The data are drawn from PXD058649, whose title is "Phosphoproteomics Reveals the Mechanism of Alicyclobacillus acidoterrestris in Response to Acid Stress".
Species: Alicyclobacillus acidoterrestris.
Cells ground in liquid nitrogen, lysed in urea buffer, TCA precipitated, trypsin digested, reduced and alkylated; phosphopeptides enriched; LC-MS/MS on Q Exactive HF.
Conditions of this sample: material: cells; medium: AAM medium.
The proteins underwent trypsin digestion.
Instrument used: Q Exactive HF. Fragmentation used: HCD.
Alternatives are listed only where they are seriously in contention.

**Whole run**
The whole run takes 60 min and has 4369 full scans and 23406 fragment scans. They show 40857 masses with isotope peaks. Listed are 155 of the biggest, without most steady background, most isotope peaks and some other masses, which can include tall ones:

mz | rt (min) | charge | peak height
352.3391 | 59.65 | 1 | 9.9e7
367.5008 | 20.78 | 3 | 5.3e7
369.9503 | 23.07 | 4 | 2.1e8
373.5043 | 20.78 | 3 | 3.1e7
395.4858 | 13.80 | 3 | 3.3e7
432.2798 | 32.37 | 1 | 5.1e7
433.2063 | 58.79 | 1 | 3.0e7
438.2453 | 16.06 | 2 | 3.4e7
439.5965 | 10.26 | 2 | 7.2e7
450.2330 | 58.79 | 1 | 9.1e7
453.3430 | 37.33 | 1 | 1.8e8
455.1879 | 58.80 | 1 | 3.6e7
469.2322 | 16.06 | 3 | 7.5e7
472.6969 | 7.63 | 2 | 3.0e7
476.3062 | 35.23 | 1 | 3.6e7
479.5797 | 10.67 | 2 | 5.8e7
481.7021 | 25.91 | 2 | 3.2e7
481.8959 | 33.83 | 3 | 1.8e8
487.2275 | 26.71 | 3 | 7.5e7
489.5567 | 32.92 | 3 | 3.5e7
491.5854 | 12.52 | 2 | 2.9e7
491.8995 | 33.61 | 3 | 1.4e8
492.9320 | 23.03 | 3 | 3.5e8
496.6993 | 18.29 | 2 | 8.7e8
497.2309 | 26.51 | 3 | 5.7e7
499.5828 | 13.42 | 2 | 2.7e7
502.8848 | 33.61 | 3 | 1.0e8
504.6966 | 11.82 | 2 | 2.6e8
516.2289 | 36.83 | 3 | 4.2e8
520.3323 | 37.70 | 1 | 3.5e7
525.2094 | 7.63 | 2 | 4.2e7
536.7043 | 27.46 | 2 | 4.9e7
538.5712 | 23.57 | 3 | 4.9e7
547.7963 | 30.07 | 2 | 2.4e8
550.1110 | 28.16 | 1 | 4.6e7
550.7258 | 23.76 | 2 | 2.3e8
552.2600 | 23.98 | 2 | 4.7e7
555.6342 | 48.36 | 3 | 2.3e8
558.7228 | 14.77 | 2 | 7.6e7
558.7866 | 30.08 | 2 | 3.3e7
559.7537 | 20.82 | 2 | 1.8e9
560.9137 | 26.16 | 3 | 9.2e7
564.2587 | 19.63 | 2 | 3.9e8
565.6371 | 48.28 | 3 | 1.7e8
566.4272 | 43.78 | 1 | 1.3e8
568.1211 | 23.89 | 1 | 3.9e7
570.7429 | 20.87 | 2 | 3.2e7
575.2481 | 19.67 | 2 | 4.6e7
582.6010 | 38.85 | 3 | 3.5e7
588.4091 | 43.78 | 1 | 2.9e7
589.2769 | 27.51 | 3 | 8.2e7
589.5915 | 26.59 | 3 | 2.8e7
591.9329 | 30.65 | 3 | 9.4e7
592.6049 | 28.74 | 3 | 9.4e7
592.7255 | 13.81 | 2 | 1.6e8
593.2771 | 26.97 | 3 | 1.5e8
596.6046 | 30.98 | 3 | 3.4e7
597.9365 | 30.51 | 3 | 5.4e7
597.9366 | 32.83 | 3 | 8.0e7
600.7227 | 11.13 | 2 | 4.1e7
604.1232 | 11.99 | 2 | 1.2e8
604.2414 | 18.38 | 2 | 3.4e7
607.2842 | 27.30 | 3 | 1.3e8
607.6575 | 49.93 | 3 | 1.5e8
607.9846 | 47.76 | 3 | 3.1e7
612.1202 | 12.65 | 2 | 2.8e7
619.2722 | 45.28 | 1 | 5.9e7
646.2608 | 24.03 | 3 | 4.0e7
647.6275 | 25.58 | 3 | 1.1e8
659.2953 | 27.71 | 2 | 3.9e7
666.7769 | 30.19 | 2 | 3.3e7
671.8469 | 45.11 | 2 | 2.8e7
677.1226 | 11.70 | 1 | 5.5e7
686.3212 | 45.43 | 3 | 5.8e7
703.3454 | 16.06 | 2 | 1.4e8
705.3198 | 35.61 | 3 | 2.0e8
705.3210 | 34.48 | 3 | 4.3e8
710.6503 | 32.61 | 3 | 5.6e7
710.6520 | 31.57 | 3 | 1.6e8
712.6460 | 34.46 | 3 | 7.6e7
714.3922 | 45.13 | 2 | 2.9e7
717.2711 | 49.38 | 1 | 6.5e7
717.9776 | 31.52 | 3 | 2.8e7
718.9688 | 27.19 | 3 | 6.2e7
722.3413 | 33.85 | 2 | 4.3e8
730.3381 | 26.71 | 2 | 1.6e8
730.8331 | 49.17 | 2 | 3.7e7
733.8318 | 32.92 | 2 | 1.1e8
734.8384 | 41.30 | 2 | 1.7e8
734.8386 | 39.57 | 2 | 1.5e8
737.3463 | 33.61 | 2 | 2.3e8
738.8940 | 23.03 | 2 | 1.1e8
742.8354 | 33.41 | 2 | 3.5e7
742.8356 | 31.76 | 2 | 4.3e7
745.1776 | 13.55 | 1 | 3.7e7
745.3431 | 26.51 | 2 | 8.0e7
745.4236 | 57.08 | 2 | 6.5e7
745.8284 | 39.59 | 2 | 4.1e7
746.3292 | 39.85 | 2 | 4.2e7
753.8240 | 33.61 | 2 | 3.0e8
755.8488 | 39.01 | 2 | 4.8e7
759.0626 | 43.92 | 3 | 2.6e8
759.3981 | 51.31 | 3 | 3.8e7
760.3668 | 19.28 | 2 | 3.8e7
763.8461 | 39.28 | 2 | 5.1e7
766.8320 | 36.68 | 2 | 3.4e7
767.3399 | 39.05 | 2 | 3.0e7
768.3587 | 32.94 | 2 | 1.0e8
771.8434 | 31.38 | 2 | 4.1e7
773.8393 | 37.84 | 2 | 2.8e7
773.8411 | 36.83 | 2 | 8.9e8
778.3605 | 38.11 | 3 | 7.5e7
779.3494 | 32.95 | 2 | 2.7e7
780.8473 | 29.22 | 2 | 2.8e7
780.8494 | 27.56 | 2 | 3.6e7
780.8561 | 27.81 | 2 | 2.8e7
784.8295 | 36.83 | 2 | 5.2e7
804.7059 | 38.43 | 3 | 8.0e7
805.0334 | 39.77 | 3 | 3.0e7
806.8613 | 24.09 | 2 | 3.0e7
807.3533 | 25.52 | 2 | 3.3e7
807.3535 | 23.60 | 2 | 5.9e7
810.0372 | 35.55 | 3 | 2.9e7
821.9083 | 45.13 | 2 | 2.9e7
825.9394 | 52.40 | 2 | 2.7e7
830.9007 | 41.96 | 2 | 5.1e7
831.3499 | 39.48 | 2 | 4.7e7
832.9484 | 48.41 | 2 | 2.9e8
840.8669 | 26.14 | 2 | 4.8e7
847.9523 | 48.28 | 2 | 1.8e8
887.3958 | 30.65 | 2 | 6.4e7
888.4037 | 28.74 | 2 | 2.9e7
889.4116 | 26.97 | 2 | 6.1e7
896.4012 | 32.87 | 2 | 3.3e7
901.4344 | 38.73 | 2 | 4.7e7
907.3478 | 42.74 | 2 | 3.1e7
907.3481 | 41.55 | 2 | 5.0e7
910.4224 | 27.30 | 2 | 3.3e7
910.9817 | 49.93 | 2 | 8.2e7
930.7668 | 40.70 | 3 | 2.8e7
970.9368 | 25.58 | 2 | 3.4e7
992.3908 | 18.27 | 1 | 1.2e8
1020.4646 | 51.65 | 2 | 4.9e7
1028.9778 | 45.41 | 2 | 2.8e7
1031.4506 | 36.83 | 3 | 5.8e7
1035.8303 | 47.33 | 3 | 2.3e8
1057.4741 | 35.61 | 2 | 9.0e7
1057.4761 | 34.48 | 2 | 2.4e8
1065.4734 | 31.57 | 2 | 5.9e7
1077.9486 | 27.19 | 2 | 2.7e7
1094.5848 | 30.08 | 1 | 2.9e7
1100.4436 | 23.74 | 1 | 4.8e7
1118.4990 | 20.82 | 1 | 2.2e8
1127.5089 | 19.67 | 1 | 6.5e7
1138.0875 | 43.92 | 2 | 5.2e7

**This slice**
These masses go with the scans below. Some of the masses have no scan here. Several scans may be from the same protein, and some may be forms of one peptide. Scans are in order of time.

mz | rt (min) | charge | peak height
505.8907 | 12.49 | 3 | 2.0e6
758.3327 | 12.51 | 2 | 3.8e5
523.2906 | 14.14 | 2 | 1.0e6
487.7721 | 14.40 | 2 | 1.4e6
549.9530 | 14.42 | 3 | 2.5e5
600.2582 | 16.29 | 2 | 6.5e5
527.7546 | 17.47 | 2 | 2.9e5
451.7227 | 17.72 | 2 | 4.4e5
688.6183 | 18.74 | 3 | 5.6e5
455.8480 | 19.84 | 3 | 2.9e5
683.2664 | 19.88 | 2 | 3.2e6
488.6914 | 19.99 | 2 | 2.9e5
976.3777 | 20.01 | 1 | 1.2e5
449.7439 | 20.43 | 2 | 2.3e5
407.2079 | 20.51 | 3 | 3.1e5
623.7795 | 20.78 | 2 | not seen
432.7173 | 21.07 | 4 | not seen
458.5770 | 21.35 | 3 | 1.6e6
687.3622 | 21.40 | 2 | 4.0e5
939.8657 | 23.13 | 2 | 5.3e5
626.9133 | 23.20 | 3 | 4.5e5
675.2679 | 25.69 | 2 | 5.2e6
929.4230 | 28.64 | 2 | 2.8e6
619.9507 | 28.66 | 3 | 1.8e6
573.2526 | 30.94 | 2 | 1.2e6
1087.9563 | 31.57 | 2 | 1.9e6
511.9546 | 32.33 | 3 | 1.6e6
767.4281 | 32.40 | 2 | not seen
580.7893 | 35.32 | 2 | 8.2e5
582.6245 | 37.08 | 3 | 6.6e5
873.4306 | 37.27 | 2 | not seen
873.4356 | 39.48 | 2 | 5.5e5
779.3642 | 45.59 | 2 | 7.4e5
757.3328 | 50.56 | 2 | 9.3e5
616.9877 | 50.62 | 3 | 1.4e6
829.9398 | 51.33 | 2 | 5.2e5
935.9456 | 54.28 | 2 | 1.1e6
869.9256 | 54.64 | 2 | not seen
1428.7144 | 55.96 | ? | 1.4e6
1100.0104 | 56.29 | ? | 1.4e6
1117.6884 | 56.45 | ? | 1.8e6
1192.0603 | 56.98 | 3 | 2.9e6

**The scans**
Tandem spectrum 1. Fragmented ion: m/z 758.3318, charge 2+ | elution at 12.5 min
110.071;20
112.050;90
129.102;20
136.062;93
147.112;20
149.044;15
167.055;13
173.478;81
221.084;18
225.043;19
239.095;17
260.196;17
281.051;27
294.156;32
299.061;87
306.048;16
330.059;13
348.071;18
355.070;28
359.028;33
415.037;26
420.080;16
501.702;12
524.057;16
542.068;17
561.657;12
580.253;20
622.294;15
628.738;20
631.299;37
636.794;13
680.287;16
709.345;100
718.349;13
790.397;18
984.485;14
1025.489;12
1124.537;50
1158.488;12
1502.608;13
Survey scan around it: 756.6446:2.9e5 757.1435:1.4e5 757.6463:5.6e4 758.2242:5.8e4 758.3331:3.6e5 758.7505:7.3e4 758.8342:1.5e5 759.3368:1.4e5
Best hit: GVHAS[+79.9663]GHGSQEELK - highly likely, 90%
Protein: Ribonuclease J (rnj, A0A9E7CT60)
What each peak is: Imm-H (110.071); a2 (129.102); y1 (147.112); y2 (260.196); b3 (294.156); b12^2 (628.738); y12-98^2 (631.299); y12^2 (680.287); prec-98^2 (709.345); y7 (790.397); y11-98 (1124.537); b12-98 (1158.488)

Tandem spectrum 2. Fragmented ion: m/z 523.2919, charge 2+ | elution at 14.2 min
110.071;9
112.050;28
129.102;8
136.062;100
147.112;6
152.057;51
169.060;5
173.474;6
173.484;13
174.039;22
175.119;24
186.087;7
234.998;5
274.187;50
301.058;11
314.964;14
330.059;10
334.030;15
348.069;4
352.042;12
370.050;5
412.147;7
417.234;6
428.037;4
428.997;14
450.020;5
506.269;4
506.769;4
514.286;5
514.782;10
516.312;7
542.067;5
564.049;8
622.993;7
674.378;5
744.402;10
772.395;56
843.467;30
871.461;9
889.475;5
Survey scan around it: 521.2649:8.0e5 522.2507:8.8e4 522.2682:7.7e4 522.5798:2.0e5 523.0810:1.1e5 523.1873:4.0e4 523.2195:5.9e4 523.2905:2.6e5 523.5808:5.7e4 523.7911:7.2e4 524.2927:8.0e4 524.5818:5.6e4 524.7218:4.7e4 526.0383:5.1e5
Best hit: GQSTRIEVR - more likely than not, 65%
Protein: Glutamine synthetase (glnA, T0DHQ7), if the peptide is right
What each peak is: b2-17 (169.060); y1 (175.119); b2 (186.087); y2 (274.187); prec-18^2 (514.286); prec-17^2 (514.782); y4 (516.312); a7 (744.402); b7 (772.395); y7-17 (843.467); b8 (871.461)

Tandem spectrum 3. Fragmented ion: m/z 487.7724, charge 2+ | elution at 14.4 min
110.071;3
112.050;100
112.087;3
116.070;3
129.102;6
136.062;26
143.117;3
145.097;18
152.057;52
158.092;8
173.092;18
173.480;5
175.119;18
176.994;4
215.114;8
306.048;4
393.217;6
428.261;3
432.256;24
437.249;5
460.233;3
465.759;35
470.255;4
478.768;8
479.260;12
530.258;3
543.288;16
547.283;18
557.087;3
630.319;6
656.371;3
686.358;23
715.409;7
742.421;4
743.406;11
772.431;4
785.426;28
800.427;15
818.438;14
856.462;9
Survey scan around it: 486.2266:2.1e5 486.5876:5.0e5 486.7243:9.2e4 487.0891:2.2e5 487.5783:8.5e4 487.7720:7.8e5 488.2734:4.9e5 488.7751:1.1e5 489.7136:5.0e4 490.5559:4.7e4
Best hit: TAVRDSLGR - almost certain, 99%
Protein: Ribonuclease J (rnj, A0A9E7CT60)
What each peak is: Imm-R-17 (112.087); a2 (145.097); y1-17 (158.092); b2 (173.092); y1 (175.119); y2-17 (215.114); y7-17^2 (393.217); b4 (428.261); y4 (432.256); y8^2 (437.249); prec-18^2 (478.768); prec-17^2 (479.260); y5-17 (530.258); b5 (543.288); y5 (547.283); b6 (630.319); y6-17 (686.358); a7 (715.409); b7 (743.406); a8 (772.431); y7-17 (785.426); b8 (800.427); y8-17 (856.462)

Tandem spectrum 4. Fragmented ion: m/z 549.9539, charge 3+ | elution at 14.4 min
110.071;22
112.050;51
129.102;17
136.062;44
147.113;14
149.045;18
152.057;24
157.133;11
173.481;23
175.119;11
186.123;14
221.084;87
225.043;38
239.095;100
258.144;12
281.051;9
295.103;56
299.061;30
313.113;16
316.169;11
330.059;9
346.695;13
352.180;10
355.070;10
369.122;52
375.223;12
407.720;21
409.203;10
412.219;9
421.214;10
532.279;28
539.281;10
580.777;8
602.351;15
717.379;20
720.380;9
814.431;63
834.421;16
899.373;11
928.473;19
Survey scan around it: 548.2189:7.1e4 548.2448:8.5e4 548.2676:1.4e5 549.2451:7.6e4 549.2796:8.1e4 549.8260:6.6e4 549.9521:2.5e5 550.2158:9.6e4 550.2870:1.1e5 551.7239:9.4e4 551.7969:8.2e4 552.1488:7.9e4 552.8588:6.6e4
Best hit: HTKPNAANPDGGIVEK - highly likely, 90%
Protein: Large ribosomal subunit protein uL24 (rplX, A0A9E7CZZ1)
What each peak is: Imm-H (110.071); y1-18 (129.102); y1 (147.113); y2-18 (258.144); b6-18^2 (316.169); b7-17^2 (352.180); y3 (375.223); y8^2 (407.720); b8-17^2 (409.203); internal-PDGGIV (539.281); b12^2 (580.777); y6 (602.351); y7 (717.379); b7 (720.380); y8 (814.431); b8 (834.421); y9 (928.473)

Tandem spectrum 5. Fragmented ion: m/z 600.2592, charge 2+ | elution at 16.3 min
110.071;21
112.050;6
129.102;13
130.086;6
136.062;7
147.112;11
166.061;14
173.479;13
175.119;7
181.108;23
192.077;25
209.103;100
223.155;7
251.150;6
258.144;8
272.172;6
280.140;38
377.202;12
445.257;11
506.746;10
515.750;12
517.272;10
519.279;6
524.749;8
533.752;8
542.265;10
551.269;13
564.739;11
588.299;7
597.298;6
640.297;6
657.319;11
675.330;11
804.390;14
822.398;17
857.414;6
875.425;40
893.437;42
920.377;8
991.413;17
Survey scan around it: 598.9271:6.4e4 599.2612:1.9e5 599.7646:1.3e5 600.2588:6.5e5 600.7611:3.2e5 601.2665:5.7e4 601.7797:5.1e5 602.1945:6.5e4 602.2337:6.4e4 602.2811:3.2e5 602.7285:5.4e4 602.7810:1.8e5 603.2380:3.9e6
Best hit: AHAFSS[+79.9663]AATEK - highly likely, 85%; alternatively AHAFS[+79.9663]SAATEK - less likely, 15%
The peaks do not settle the modification site.
Protein: Large ribosomal subunit protein uL15 (rplO, T0D2R8)
What each peak is under the best match: Imm-H (110.071); y1-18 (129.102); y1-17 (130.086); y1 (147.112); a2 (181.108); b2 (209.103); y2-18 (258.144); b3 (280.140); y3 (377.202); y10-98^2 (515.750); y5 (519.279); prec-98^2 (551.269); y10^2 (564.739); y6-98 (588.299); y7-98 (675.330); y8-98 (822.398); y9-98 (893.437); y8 (920.377); y9 (991.413)

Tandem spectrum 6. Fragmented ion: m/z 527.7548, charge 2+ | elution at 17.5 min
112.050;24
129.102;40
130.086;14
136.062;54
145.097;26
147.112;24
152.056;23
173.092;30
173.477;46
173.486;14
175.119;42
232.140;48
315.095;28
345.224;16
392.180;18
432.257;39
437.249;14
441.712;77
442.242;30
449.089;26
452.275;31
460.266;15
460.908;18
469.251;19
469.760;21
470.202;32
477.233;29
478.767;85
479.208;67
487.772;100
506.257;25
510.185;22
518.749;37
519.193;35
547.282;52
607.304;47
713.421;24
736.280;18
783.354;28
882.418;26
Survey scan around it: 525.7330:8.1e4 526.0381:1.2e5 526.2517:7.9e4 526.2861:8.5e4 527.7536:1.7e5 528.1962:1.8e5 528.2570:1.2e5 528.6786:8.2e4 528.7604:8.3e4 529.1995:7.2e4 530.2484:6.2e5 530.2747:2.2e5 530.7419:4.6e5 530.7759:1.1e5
Relative to scan 3, the neutral mass is about 79.96 Da heavier. The peaks in common include that scan's y1, y4, y5 and y8^2.
Best hit: T[+79.9663]AVRDSLGR - highly likely, 95%
Protein: Ribonuclease J (rnj, A0A9E7CT60)
What each peak is: y1 (175.119); y2 (232.140); y3 (345.224); y4 (432.257); y8^2 (437.249); internal-AVRD (442.242); prec-98^2 (478.767); prec-18^2 (518.749); y5 (547.282)

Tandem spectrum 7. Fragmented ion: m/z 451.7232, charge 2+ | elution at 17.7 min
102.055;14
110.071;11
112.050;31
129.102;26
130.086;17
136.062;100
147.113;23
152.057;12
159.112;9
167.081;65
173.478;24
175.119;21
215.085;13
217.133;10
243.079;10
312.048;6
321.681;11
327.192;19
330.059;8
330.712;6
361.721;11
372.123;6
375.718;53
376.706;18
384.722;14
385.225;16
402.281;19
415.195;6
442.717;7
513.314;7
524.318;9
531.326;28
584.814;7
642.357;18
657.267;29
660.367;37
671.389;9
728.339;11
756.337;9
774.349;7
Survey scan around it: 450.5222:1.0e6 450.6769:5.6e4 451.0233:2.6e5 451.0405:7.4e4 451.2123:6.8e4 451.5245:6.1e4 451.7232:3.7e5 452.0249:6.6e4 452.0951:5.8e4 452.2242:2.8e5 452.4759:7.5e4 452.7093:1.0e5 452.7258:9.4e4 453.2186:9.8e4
Best hit: [-17.0265]-QMEERVK - almost certain, 99%
Protein: Nucleoid occlusion protein (noc, T0BQM9)
What each peak is: Imm-E (102.055); y1-18 (129.102); y1-17 (130.086); y1 (147.113); a2 (215.085); b2 (243.079); y5-18^2 (321.681); b3 (372.123); y3 (402.281); internal-EER (415.195); prec-18^2 (442.717); y4-18 (513.314); y4 (531.326); y5-18 (642.357); b5 (657.267); y5 (660.367); a6 (728.339); b6 (756.337)

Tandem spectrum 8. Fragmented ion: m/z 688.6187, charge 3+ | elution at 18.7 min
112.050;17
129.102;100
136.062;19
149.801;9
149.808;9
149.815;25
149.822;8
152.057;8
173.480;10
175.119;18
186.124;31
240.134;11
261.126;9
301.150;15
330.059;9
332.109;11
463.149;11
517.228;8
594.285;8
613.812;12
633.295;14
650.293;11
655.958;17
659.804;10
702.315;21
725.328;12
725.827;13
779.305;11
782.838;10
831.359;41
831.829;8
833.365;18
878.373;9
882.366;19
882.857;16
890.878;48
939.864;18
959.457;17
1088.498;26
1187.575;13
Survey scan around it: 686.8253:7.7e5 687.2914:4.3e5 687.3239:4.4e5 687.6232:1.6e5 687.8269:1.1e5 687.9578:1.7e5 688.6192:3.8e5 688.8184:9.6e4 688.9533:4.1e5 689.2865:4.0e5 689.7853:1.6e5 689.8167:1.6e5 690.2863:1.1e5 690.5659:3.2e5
Best hit: GKDTDMMVEKES[+79.9663]TQNDR - highly likely, 95%
Protein: DNA-directed RNA polymerase subunit alpha (rpoA, T0D886)
What each peak is: y1 (175.119); b2 (186.124); b3 (301.150); internal-DTD (332.109); internal-DTDM (463.149); b5 (517.228); y10-98^2 (594.285); y5 (633.295); prec-98^3 (655.958); y11-98^2 (659.804); y6-98 (702.315); y12-98^2 (725.328); y12-98^2 isotope (725.827); b7 (779.305); y13-98^2 (782.838); y7-98 (831.359); y13^2 (831.829); y14-98^2 (833.365); b8 (878.373); y15-98^2 (890.878); y15^2 (939.864); y8-98 (959.457); y9-98 (1088.498); y10-98 (1187.575)

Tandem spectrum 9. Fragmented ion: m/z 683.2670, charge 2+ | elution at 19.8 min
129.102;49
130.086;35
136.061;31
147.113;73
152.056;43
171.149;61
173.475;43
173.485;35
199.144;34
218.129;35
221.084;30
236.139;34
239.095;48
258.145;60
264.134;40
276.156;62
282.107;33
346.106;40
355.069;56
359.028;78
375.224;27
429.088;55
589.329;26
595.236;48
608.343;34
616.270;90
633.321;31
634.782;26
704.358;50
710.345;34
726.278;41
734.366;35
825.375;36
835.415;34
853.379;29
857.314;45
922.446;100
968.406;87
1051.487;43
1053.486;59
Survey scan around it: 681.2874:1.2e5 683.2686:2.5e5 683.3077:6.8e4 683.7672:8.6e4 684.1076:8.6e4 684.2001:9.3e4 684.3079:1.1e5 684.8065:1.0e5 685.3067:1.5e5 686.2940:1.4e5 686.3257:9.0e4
Best hit: S[+79.9663]M[+15.9949]ESTTSIEER - almost certain, 99%
Protein: NifU family protein (K1I37_07530, T0BL08)
What each peak is: b3-98 (346.106); y5 (633.321); y6 (734.366); y7 (835.415); y8 (922.446); y9 (1051.487)

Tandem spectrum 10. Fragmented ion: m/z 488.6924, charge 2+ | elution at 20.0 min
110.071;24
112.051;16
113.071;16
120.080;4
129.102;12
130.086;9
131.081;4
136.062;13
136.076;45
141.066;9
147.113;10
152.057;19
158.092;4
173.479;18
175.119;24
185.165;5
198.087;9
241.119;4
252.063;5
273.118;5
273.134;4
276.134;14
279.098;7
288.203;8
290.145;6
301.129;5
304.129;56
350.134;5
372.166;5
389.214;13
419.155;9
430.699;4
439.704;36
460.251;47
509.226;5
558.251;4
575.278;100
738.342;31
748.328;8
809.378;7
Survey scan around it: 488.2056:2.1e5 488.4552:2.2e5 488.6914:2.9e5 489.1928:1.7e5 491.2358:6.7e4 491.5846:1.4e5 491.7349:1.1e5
Best hit: S[+79.9663]AYDAVDR - almost certain, 99%
Protein: Orotate phosphoribosyltransferase (pyrE, A0A9E6ZJD2)
What each peak is: Imm-Y (136.076); b2-98 (141.066); y1-17 (158.092); y1 (175.119); y2-17 (273.118); internal-YD (279.098); y2 (290.145); b3-98 (304.129); internal-AYD (350.134); y3 (389.214); b4-98 (419.155); prec-98^2 (439.704); y4 (460.251); y5-17 (558.251); y5 (575.278); y6 (738.342); y7 (809.378)

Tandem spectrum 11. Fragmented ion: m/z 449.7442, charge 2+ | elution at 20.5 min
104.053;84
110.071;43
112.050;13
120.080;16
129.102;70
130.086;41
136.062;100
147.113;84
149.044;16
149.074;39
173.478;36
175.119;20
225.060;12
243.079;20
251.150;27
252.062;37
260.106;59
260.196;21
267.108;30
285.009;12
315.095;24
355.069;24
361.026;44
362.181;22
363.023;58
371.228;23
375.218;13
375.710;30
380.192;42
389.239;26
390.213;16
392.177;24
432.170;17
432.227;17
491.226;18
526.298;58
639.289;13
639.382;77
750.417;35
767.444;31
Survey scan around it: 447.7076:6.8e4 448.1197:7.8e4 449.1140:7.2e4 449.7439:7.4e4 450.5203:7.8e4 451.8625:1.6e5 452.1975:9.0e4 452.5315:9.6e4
Best hit: MQLHELK - almost certain, 99%
Protein: Large ribosomal subunit protein uL15 (rplO, T0D2R8)
What each peak is: Imm-M (104.053); Imm-H (110.071); y1-18 (129.102); y1-17 (130.086); y1 (147.113); b2-17 (243.079); internal-LH (251.150); b2 (260.106); y2 (260.196); internal-HE (267.108); internal-LHE-18 (362.181); y3-18 (371.228); y6-18^2 (375.218); y6-17^2 (375.710); internal-LHE (380.192); y3 (389.239); y4 (526.298); b5 (639.289); y5 (639.382); y6-17 (750.417); y6 (767.444)

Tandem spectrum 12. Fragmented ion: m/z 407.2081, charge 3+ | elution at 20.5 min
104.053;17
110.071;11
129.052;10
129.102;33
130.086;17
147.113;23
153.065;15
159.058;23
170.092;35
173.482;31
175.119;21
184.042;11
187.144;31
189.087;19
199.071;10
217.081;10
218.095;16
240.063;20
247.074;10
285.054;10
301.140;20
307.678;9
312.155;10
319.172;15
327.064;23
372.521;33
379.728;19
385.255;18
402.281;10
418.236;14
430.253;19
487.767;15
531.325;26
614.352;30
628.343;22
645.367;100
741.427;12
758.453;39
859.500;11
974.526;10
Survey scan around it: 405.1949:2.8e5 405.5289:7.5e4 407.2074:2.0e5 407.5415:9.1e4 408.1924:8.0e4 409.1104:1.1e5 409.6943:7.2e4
Best hit: NMDTLNERVK - almost certain, 99%
Protein: Peroxiredoxin (K1I37_07755, A0A9E6ZPG7)
What each peak is: Imm-M (104.053); y1-18 (129.102); y1-17 (130.086); y1 (147.113); internal-DT-28 (189.087); internal-DT-18 (199.071); internal-DT (217.081); a2 (218.095); internal-MD (247.074); y6^2 (379.728); y3-17 (385.255); y3 (402.281); y7^2 (430.253); y8^2 (487.767); y4 (531.325); y5-17 (628.343); y5 (645.367); y6-17 (741.427); y6 (758.453); y7 (859.500); y8 (974.526)

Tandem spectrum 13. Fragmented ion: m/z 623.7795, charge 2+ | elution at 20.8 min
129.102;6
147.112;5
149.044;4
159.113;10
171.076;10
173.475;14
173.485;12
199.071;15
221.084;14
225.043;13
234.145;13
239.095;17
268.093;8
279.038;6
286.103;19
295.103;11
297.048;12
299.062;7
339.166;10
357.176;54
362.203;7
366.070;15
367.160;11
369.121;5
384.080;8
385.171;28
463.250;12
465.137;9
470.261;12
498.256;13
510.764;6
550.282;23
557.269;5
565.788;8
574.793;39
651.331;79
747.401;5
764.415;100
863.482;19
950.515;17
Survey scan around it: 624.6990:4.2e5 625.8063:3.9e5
Best hit: S[+79.9663]ESVITSTQSK - almost certain, 99%
Protein: MoxR family ATPase (K1I37_16305, T0BC47)
What each peak is: y1-18 (129.102); y1 (147.112); b2-98 (199.071); y2 (234.145); b2-18 (279.038); b3-98 (286.103); b2 (297.048); y3 (362.203); b3-18 (366.070); b3 (384.080); b4-98 (385.171); y4 (463.250); b4-18 (465.137); b5-98 (498.256); y5 (550.282); prec-98^2 (574.793); y6 (651.331); y7 (764.415); y8 (863.482); y9 (950.515)

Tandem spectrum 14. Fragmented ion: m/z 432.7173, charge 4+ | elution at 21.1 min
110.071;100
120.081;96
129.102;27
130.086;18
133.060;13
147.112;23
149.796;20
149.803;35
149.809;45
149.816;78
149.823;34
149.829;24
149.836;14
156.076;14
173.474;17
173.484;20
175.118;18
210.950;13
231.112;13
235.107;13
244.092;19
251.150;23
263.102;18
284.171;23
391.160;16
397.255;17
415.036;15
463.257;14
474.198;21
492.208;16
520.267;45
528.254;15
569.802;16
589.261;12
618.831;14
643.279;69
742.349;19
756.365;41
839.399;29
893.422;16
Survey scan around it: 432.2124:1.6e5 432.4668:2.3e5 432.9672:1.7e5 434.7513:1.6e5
Best hit: FDQTPVDGRQADIHK selected as M+1 - almost certain, 99%
Protein: Ribonuclease J (rnj, A0A9E7CT60)
What each peak is: Imm-H (110.071); Imm-F (120.081); y1-18 (129.102); y1-17 (130.086); y1 (147.112); a2 (235.107); b2 (263.102); y2 (284.171); b3 (391.160); y3 (397.255); b4-18 (474.198); b4 (492.208); y9^2 (520.267); y10^2 (569.802); b5 (589.261)

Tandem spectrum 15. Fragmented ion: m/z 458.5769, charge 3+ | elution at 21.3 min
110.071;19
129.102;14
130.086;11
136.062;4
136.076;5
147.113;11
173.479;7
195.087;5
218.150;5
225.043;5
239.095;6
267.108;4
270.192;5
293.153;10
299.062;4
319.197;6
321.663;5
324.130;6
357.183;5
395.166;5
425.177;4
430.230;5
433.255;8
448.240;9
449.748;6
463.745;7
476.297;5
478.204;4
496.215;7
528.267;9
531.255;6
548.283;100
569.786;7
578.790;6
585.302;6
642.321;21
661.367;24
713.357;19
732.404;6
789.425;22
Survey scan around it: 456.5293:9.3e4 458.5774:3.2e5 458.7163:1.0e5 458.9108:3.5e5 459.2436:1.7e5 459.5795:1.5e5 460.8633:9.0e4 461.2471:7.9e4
Best hit: RLYDIAGHETAK - almost certain, 99%
Protein: GntR family transcriptional regulator (K1I37_05695, T0D7N3)
What each peak is: Imm-H (110.071); y1-18 (129.102); y1-17 (130.086); Imm-Y (136.076); y1 (147.113); internal-GH (195.087); y2 (218.150); internal-HE (267.108); b2 (270.192); y5^2 (293.153); y3 (319.197); y6^2 (321.663); internal-GHE (324.130); y7^2 (357.183); internal-AGHE (395.166); internal-GHET (425.177); y4-18 (430.230); b3 (433.255); y4 (448.240); b8^2 (463.745); b9^2 (528.267); b4-17 (531.255); b4 (548.283); b10-18^2 (569.786); b10^2 (578.790); y5 (585.302); y6 (642.321); b5 (661.367); y7 (713.357); b6 (732.404); b7 (789.425)

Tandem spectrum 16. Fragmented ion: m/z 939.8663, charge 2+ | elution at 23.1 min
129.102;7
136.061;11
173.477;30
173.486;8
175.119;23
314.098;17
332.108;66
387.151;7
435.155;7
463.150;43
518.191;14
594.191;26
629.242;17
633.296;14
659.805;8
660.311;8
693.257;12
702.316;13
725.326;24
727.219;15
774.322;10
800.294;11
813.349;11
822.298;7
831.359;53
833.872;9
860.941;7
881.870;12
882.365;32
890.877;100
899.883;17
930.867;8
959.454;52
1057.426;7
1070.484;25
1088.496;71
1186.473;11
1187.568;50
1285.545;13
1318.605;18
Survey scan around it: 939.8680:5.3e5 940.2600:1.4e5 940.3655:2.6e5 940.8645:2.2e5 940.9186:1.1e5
Against scan 8, this peptide measures about 185.12 Da lighter. Shared peaks include that scan's y1 and y5. Moved by the same mass: that scan's b5 to 332.108 (b3 here), b7 to 594.191 (b5 here), b8 to 693.257 (b6 here).
Best hit: DTDMMVEKES[+79.9663]TQNDR - highly likely, 95%
Protein: DNA-directed RNA polymerase subunit alpha (rpoA, T0D886)
What each peak is: y1 (175.119); b3-18 (314.098); b3 (332.108); a4 (435.155); b4 (463.150); b5 (594.191); y5 (633.296); y11-98^2 (659.805); y11-98^2 isotope (660.311); b6 (693.257); y6-98 (702.316); y12-98^2 (725.326); y12^2 (774.322); y6 (800.294); b7 (822.298); y7-98 (831.359); prec-98^2 (890.877); prec-18^2 (930.867); y8-98 (959.454); y8 (1057.426); y9-98 (1088.496); y9 (1186.473); y10-98 (1187.568); y10 (1285.545); y11-98 (1318.605)

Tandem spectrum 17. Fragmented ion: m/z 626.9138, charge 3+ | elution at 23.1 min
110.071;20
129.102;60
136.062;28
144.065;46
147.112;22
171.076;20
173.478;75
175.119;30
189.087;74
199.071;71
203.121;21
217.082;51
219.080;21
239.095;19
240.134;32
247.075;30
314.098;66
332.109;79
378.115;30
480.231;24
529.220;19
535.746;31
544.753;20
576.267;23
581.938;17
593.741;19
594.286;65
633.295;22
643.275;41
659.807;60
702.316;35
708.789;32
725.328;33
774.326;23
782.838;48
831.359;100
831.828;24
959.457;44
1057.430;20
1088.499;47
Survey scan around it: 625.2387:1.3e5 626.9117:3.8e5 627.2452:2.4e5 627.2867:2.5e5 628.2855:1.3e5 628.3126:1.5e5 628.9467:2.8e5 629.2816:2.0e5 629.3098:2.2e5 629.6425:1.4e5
Same neutral mass as scan 16, in a different charge state and at about the same time. Shared peaks include that scan's b3, y1, y5 and y8.
Best hit: DTDMMVEKES[+79.9663]TQNDR - highly likely, 90%; alternatively DTDMMVEKEST[+79.9663]QNDR - less likely, 10%
The peaks do not settle the modification site.
Protein: DNA-directed RNA polymerase subunit alpha (rpoA, T0D886)
What each peak is under the best match: y1 (175.119); a2 (189.087); b2-18 (199.071); b2 (217.082); internal-DM-28 (219.080); internal-DM (247.075); b3-18 (314.098); b3 (332.109); internal-DMM (378.115); y8-98^2 (480.231); y8^2 (529.220); y9-98^2 (544.753); y9^2 (593.741); y10-98^2 (594.286); y5 (633.295); y10^2 (643.275); y11-98^2 (659.807); y6-98 (702.316); y11^2 (708.789); y12-98^2 (725.328); y13-98^2 (782.838); y7-98 (831.359); y13^2 (831.828); y8-98 (959.457); y8 (1057.430); y9-98 (1088.499)

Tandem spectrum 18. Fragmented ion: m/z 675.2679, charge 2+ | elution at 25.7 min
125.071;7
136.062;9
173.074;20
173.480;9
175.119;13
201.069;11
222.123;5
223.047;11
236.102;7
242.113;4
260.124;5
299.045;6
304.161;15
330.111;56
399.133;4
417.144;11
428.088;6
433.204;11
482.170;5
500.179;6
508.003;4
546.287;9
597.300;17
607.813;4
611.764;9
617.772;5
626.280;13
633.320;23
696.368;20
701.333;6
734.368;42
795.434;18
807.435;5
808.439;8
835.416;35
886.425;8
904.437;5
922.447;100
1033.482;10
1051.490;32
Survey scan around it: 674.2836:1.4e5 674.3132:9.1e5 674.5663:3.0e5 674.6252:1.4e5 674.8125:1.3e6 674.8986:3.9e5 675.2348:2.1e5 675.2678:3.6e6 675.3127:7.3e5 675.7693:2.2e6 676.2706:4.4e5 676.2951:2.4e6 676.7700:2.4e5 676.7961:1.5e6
Against scan 9, this peptide measures about 16.00 Da lighter. The peaks in common include scan 9's y5, y6, y7, y8 and y9.
Best hit: S[+79.9663]MESTTSIEER - almost certain, 99%
Protein: NifU family protein (K1I37_07530, T0BL08)
What each peak is: y1 (175.119); b2-98 (201.069); b2 (299.045); y2 (304.161); b3-98 (330.111); b4-98 (417.144); b3 (428.088); y3 (433.204); y4 (546.287); prec-98^2 (626.280); y5 (633.320); y6 (734.368); y7 (835.416); y8-18 (904.437); y8 (922.447); y9-18 (1033.482); y9 (1051.490)

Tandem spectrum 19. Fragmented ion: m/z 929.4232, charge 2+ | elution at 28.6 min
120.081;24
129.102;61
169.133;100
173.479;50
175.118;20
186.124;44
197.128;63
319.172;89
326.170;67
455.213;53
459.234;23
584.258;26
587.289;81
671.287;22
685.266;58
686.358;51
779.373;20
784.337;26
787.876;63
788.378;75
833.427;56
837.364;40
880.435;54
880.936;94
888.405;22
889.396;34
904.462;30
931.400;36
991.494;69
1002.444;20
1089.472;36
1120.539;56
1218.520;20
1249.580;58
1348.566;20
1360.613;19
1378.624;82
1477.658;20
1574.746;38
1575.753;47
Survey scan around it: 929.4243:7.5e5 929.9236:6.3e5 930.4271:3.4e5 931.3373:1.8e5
Best hit: GKPVEEESAFVGAGT[+79.9663]GSR - highly likely, 85%; alternatively GKPVEEESAFVGAGTGS[+79.9663]R - less likely, 10%
The peaks do not settle the modification site.
Protein: COX15/CtaA family protein (K1I37_04865, T0CZV8)
What each peak is under the best match: Imm-F (120.081); internal-PV-28 (169.133); y1 (175.118); b2 (186.124); internal-PV (197.128); y3 (319.172); internal-PVE (326.170); b9-18^2 (455.213); y5-98 (459.234); internal-PVEEE (584.258); b11^2 (587.289); internal-PVEEES (671.287); y7 (685.266); y8-98 (686.358); y8 (784.337); y16-98^2 (787.876); y16-98^2 isotope (788.378); y9-98 (833.427); prec-98^2 (880.435); prec-98^2 isotope (880.936); y10-98 (904.462); y9 (931.400); y11-98 (991.494); y10 (1002.444); y11 (1089.472); y12-98 (1120.539); y12 (1218.520); y13-98 (1249.580); y14-98 (1378.624); y16-98 (1574.746); y16-98 isotope (1575.753)

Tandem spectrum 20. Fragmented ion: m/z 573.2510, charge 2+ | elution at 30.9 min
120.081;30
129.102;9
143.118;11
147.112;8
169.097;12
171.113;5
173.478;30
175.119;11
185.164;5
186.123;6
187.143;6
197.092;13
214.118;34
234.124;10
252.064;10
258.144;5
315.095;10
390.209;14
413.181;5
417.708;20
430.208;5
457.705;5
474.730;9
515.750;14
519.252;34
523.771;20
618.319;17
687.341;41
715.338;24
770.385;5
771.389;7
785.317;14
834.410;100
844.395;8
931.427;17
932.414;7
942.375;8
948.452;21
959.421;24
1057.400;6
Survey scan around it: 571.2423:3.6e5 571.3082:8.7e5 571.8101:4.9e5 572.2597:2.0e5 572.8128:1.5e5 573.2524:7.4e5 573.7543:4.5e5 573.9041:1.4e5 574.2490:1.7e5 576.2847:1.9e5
Best hit: VNFS[+79.9663]VENTR - almost certain, 99%
Protein: DNA-directed RNA polymerase subunit alpha (rpoA, T0D886)
What each peak is: Imm-F (120.081); y1 (175.119); a2 (186.123); b2-17 (197.092); b2 (214.118); y3 (390.209); y7-98^2 (417.708); b4-98 (430.208); y8-98^2 (474.730); y4 (519.252); y5 (618.319); y6-98 (687.341); y6 (785.317); y7-98 (834.410); y8-98 (948.452)

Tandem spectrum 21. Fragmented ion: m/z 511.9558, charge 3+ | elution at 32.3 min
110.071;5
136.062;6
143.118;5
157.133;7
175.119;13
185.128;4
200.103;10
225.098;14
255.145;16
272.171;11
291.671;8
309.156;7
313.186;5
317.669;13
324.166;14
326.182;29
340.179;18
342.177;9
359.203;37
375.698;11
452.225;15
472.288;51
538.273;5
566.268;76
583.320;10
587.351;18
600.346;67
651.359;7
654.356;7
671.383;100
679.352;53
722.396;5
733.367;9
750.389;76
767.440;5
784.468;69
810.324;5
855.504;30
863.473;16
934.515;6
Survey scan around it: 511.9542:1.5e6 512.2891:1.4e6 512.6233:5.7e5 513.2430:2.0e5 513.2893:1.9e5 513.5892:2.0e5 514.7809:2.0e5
Best hit: SHVQNIAIAQISPR - almost certain, 99%
Protein: Acyltransferase (K1I37_16140, T0BNK9)
What each peak is: Imm-H (110.071); internal-IA-28 (157.133); y1 (175.119); internal-IA (185.128); internal-AQ (200.103); b2 (225.098); y2-17 (255.145); y2 (272.171); y5-18^2 (291.671); internal-IAQ (313.186); b3 (324.166); b6^2 (340.179); y3-17 (342.177); y3 (359.203); b7^2 (375.698); b4 (452.225); y4 (472.288); a5 (538.273); b5 (566.268); y5-17 (583.320); y5 (600.346); a6 (651.359); y6-17 (654.356); y6 (671.383); b6 (679.352); a7 (722.396); b7-17 (733.367); b7 (750.389); y7-17 (767.440); y7 (784.468); y8 (855.504); b8 (863.473); b9 (934.515)

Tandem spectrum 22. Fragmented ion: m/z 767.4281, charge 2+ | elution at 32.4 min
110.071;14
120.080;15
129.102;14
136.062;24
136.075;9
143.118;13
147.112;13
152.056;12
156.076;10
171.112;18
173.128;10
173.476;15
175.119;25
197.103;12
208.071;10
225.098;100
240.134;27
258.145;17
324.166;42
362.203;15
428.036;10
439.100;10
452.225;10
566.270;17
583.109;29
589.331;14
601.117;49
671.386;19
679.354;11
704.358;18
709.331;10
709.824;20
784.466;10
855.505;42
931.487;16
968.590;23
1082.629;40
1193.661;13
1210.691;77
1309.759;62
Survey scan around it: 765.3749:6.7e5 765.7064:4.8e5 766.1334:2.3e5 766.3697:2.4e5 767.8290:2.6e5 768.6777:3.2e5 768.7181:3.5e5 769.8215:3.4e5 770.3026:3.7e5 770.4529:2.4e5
Same neutral mass as scan 21, at another charge and at about the same time. Shared peaks include that scan's b3, b4, b5, b6, y1, y6, y7 and y8.
Best hit: SHVQNIAIAQISPR - almost certain, 99%
Protein: Acyltransferase (K1I37_16140, T0BNK9)
What each peak is: Imm-H (110.071); y1 (175.119); a2 (197.103); b2 (225.098); b3 (324.166); b4 (452.225); b5 (566.270); y6 (671.386); b6 (679.354); y7 (784.466); y8 (855.505); y9 (968.590); y10 (1082.629); y11-17 (1193.661); y11 (1210.691); y12 (1309.759)

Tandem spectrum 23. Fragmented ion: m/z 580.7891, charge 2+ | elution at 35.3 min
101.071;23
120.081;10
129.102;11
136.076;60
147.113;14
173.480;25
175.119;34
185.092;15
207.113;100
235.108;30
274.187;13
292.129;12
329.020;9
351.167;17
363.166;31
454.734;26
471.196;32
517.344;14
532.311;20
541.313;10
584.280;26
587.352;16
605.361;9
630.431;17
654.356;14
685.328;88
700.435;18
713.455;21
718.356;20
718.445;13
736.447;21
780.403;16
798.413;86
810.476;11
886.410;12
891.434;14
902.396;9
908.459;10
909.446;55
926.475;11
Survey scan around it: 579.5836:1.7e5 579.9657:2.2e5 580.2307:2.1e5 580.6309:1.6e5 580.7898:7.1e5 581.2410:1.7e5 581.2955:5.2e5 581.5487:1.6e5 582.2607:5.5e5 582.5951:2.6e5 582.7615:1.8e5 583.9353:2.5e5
Best hit: YAS[+79.9663]IETRIK - less likely, 25%
Protein: Helicase ATP-binding domain-containing protein (K1I37_21020, A0A9E6ZNI4), if the peptide is right
What each peak is: y1-18 (129.102); Imm-Y (136.076); y1 (147.113); a2 (207.113); b2 (235.108); y7-18^2 (454.734); y4 (517.344); y7-18 (908.459); y7-17 (909.446); y7 (926.475)

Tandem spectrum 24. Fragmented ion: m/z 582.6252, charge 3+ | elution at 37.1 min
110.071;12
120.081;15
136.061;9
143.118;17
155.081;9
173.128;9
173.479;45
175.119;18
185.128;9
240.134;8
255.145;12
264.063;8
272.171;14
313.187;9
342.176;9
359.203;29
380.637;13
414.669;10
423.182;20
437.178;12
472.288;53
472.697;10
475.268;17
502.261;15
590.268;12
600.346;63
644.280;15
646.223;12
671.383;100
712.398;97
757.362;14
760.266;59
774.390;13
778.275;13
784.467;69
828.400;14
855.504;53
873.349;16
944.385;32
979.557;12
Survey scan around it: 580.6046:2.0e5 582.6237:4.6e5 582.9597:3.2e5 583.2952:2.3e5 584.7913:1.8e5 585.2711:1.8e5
Best hit: MS[+79.9663]HVQNIAIAQISPR selected as M+1 - almost certain, 98%
Protein: Acyltransferase (K1I37_16140, T0BNK9)
What each peak is: Imm-H (110.071); y1 (175.119); internal-IA (185.128); y2-17 (255.145); y2 (272.171); internal-IAQ (313.187); y3-17 (342.176); y3 (359.203); y4 (472.288); y5 (600.346); y6 (671.383); y7 (784.467); y8 (855.504)

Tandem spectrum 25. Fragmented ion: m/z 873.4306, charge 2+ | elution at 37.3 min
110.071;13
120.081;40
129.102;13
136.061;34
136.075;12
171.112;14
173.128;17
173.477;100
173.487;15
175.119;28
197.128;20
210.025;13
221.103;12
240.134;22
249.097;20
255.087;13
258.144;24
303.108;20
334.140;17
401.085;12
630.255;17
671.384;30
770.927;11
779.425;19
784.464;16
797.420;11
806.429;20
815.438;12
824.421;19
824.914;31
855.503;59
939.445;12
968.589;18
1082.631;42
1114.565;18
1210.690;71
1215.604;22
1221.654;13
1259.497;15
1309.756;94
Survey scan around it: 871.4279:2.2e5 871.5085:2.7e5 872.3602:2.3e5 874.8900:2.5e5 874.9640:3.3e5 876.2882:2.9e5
Best hit: MS[+79.9663]HVQNIAIAQISPR selected as M+1 - almost certain, 99%
Protein: Acyltransferase (K1I37_16140, T0BNK9)
What each peak is: Imm-H (110.071); y1 (175.119); y6 (671.384); y7 (784.464); y8 (855.503); y9 (968.589); y10 (1082.631); y11 (1210.690); y12 (1309.756)

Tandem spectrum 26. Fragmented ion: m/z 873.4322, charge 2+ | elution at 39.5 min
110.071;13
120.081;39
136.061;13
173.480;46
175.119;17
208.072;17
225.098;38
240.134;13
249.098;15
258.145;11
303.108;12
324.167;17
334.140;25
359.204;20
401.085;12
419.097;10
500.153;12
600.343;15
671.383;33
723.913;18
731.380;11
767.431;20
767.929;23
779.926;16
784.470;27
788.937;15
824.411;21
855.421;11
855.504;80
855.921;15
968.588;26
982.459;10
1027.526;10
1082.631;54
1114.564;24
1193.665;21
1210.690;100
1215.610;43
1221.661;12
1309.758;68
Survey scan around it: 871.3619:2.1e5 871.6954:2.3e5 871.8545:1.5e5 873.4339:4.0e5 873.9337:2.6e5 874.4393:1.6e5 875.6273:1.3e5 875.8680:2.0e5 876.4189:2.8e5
Best hit: MS[+79.9663]HVQNIAIAQISPR selected as M+1 - almost certain, 99%
Protein: Acyltransferase (K1I37_16140, T0BNK9)
What each peak is: Imm-H (110.071); y1 (175.119); y3 (359.204); y5 (600.343); y6 (671.383); y13^2 (723.913); y7 (784.470); y8 (855.504); y9 (968.588); y10 (1082.631); y11-17 (1193.665); y11 (1210.690); y12 (1309.758)

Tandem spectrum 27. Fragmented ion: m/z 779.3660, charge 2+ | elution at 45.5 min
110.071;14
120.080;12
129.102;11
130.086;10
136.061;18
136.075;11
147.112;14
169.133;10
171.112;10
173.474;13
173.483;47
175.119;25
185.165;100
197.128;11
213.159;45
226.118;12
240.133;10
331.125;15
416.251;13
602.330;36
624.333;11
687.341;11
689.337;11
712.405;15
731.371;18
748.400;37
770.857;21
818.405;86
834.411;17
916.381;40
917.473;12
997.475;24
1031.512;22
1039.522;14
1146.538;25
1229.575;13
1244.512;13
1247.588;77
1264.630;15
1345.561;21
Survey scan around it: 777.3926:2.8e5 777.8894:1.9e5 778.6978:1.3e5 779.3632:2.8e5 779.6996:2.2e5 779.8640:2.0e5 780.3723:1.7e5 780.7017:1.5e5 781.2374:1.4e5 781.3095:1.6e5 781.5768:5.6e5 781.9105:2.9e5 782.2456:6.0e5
Best hit: LVTDNVSEWS[+79.9663]SLK - more likely than not, 75%; alternatively LVTDNVSEWSS[+79.9663]LK - less likely, 25%
The peaks do not settle the modification site.
Protein: Ribonuclease J (rnj, A0A9E7CT60)
What each peak is under the best match: y1-18 (129.102); y1-17 (130.086); y1 (147.112); a2 (185.165); b2 (213.159); internal-TDN (331.125); y4-98 (416.251); y5-98 (602.330); b6-18 (624.333); y6-98 (731.371); prec-17^2 (770.857); y7-98 (818.405); y7 (916.381); y8-98 (917.473); y9-98 (1031.512); y10-98 (1146.538); y10 (1244.512); y11-98 (1247.588); y11 (1345.561)

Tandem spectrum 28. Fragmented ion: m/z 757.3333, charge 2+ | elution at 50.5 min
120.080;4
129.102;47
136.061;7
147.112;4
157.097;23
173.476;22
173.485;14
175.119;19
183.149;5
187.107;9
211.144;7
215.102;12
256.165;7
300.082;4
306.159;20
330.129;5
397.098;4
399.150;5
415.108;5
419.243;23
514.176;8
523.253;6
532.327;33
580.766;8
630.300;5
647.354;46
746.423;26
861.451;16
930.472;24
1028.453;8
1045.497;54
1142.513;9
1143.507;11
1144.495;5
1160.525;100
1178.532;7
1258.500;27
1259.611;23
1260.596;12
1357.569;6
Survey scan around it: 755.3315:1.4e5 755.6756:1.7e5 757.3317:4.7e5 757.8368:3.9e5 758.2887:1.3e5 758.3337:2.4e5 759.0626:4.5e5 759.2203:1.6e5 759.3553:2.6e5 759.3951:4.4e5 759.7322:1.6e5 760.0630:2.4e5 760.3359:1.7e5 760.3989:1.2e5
Best hit: GVVDDS[+79.9663]DVDLLMR - almost certain, 99%
Protein: Orotate phosphoribosyltransferase (pyrE, A0A9E6ZJD2)
What each peak is: a2 (129.102); b2 (157.097); y1 (175.119); internal-VD-28 (187.107); internal-VD (215.102); b3 (256.165); y2 (306.159); internal-VDD (330.129); y3 (419.243); y9-98^2 (523.253); y4 (532.327); y10-98^2 (580.766); y11-98^2 (630.300); y5 (647.354); y6 (746.423); y7 (861.451); y8-98 (930.472); y8 (1028.453); y9-98 (1045.497); y10-98 (1160.525); y10 (1258.500); y11 (1357.569)

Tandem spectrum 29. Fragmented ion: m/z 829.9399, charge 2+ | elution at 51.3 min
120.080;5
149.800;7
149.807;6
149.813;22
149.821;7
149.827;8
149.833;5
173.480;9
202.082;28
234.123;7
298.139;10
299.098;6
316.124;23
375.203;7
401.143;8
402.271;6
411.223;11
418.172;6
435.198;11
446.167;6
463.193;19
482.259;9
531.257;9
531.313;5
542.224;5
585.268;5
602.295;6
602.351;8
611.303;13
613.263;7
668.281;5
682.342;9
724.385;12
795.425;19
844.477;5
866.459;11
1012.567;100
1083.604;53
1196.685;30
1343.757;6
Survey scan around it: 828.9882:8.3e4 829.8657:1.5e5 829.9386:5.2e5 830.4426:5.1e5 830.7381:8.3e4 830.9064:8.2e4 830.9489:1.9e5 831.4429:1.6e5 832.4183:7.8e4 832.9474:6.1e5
Best hit: SNNFLAPAEIAELAAK - almost certain, 99%
Protein: Formate/nitrite transporter family protein (K1I37_06410, T0BQB9)
What each peak is: Imm-F (120.080); b2 (202.082); internal-PAE (298.139); b3-17 (299.098); b3 (316.124); internal-NFL (375.203); y4 (402.271); internal-PAEI (411.223); a4 (435.198); b4-17 (446.167); b4 (463.193); internal-PAEIA (482.259); y5 (531.313); y6 (602.351); internal-PAEIAE (611.303); y8 (844.477); y10 (1012.567); y11 (1083.604); y12 (1196.685); y13 (1343.757)

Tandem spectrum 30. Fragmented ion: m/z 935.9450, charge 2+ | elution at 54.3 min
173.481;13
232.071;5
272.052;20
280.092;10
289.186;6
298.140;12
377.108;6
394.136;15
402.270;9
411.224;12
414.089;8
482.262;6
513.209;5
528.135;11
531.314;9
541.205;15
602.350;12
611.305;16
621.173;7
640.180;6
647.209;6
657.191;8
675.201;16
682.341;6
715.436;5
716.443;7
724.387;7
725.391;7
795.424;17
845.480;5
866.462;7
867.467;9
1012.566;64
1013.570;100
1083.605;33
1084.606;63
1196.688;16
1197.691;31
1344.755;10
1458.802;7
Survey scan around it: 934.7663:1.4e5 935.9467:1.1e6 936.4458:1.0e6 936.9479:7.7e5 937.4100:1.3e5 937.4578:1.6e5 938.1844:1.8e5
Best hit: MS[+79.9663]NNFLAPAEIAELAAK selected as M+1 - highly likely, 95%
Protein: Formate/nitrite transporter family protein (K1I37_06410, T0BQB9)
What each peak is: y3 (289.186); internal-PAE (298.140); y4 (402.270); internal-PAEI (411.224); internal-PAEIA (482.262); y5 (531.314); y6 (602.350); internal-PAEIAE (611.305); y7 (715.436); y7 isotope (716.443); y10 (1012.566); y10 isotope (1013.570); y11 (1083.605); y11 isotope (1084.606); y12 (1196.688); y12 isotope (1197.691)

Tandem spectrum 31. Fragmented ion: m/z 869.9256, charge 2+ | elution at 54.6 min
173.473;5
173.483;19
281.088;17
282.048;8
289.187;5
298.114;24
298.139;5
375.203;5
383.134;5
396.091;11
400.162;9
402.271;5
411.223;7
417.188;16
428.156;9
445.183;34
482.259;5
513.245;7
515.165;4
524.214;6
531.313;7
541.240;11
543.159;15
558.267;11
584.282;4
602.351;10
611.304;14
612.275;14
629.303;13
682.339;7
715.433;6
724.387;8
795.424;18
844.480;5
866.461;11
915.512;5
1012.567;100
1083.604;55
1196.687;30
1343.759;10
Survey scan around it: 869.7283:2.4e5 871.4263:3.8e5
Relative to scan 29, the neutral mass is about 79.97 Da heavier. Recurring here: that scan's y4, y5, y6, y8, y10, y11, y12 and y13. Shifted by that mass: scan 29's b2 to 282.048, b3 to 396.091, b4 to 543.159.
Best hit: S[+79.9663]NNFLAPAEIAELAAK - almost certain, 99%
Protein: Formate/nitrite transporter family protein (K1I37_06410, T0BQB9)
What each peak is: b2 (282.048); y3 (289.187); b3-98 (298.114); internal-PAE (298.139); internal-NFL (375.203); b3 (396.091); y4 (402.271); internal-PAEI (411.223); b4-98 (445.183); internal-PAEIA (482.259); a4 (515.165); y5 (531.313); b4 (543.159); b5-98 (558.267); y6 (602.351); internal-PAEIAE (611.304); b6-98 (629.303); y7 (715.433); y8 (844.480); y9 (915.512); y10 (1012.567); y11 (1083.604); y12 (1196.687); y13 (1343.759)

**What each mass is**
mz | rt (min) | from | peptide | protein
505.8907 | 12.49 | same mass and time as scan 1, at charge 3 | GVHAS[+79.9663]GHGSQEELK | rnj
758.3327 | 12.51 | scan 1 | GVHAS[+79.9663]GHGSQEELK | rnj
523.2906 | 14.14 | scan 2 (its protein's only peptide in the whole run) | GQSTRIEVR (uncertain) | glnA, if the peptide is right (rests on one peptide)
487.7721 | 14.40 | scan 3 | TAVRDSLGR | rnj
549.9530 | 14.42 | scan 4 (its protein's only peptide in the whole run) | HTKPNAANPDGGIVEK | rplX (rests on one peptide)
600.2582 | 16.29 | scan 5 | AHAFSS[+79.9663]AATEK (site uncertain) | rplO
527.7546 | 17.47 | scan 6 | T[+79.9663]AVRDSLGR | rnj
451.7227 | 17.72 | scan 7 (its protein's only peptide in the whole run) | [-17.0265]-QMEERVK | noc (rests on one peptide)
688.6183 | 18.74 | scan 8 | GKDTDMMVEKES[+79.9663]TQNDR | rpoA
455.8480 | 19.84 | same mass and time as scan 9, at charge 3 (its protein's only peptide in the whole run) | S[+79.9663]M[+15.9949]ESTTSIEER | NifU family protein (T0BL08) (rests on one peptide)
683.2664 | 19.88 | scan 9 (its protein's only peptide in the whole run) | S[+79.9663]M[+15.9949]ESTTSIEER | NifU family protein (T0BL08) (rests on one peptide)
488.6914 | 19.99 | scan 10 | S[+79.9663]AYDAVDR | pyrE
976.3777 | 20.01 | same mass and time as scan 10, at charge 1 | S[+79.9663]AYDAVDR | pyrE
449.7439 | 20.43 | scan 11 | MQLHELK | rplO
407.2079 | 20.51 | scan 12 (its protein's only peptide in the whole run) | NMDTLNERVK | Peroxiredoxin (A0A9E6ZPG7) (rests on one peptide)
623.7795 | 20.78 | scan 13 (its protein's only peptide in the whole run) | S[+79.9663]ESVITSTQSK | MoxR family ATPase (T0BC47) (rests on one peptide)
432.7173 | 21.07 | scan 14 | FDQTPVDGRQADIHK selected as M+1 | rnj
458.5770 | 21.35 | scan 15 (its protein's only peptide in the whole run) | RLYDIAGHETAK | GntR family transcriptional regulator (T0D7N3) (rests on one peptide)
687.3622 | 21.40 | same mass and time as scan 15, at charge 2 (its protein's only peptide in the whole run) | RLYDIAGHETAK | GntR family transcriptional regulator (T0D7N3) (rests on one peptide)
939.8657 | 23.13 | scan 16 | DTDMMVEKES[+79.9663]TQNDR | rpoA
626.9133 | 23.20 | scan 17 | DTDMMVEKES[+79.9663]TQNDR (site uncertain) | rpoA
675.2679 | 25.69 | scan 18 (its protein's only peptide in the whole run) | S[+79.9663]MESTTSIEER | NifU family protein (T0BL08) (rests on one peptide)
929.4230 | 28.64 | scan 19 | GKPVEEESAFVGAGT[+79.9663]GSR (site uncertain) | COX15/CtaA family protein (T0CZV8)
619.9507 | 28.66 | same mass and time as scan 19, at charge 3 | GKPVEEESAFVGAGT[+79.9663]GSR (site uncertain) | COX15/CtaA family protein (T0CZV8)
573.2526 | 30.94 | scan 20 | VNFS[+79.9663]VENTR | rpoA
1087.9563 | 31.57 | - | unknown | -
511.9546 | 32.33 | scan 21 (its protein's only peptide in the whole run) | SHVQNIAIAQISPR | Acyltransferase (T0BNK9) (rests on one peptide)
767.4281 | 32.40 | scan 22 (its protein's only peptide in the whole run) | SHVQNIAIAQISPR | Acyltransferase (T0BNK9) (rests on one peptide)
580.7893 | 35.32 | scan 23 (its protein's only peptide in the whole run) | YAS[+79.9663]IETRIK (only a guess) | Helicase ATP-binding domain-containing protein (A0A9E6ZNI4), if the peptide is right (rests on one peptide)
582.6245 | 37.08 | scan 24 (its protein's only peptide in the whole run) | MS[+79.9663]HVQNIAIAQISPR selected as M+1 | Acyltransferase (T0BNK9) (rests on one peptide)
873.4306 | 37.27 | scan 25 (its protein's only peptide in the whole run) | MS[+79.9663]HVQNIAIAQISPR selected as M+1 | Acyltransferase (T0BNK9) (rests on one peptide)
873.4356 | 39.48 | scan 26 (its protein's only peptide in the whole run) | MS[+79.9663]HVQNIAIAQISPR selected as M+1 | Acyltransferase (T0BNK9) (rests on one peptide)
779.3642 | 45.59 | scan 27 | LVTDNVSEWS[+79.9663]SLK (site uncertain) | rnj
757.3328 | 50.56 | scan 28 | GVVDDS[+79.9663]DVDLLMR | pyrE
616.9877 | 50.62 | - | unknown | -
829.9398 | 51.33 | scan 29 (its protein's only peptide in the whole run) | SNNFLAPAEIAELAAK | Formate/nitrite transporter family protein (T0BQB9) (rests on one peptide)
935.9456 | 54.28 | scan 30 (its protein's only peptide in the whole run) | MS[+79.9663]NNFLAPAEIAELAAK selected as M+1 | Formate/nitrite transporter family protein (T0BQB9) (rests on one peptide)
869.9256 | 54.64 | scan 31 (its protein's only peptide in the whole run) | S[+79.9663]NNFLAPAEIAELAAK | Formate/nitrite transporter family protein (T0BQB9) (rests on one peptide)
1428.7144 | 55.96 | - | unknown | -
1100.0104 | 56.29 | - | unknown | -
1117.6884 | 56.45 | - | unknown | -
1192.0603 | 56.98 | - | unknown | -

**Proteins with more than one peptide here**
- Scans 1, 3, 6, 14 and 27: 4 peptides of Ribonuclease J (rnj, A0A9E7CT60). These scans cover residues 144-158, 337-350 and 490-511 of its 530 residues.
- Scans 5 and 11: 2 peptides of Large ribosomal subunit protein uL15 (rplO, T0D2R8). These scans cover residues 1-7 and 126-136 of its 147 residues.
- Scans 8, 16, 17 and 20: 3 peptides of DNA-directed RNA polymerase subunit alpha (rpoA, T0D886). These scans cover residues 174-182 and 229-245 of its 312 residues.
- Scans 10 and 28: 2 peptides of Orotate phosphoribosyltransferase (pyrE, A0A9E6ZJD2). These scans cover residues 130-137 and 187-199 of its 209 residues.
- Scans 21, 22, 24, 25 and 26: 2 peptides of Acyltransferase (K1I37_16140, T0BNK9). These scans cover residues 1-15 of its 290 residues.
- Scans 29, 30 and 31: 2 peptides of Formate/nitrite transporter family protein (K1I37_06410, T0BQB9). These scans cover residues 1-17 of its 277 residues.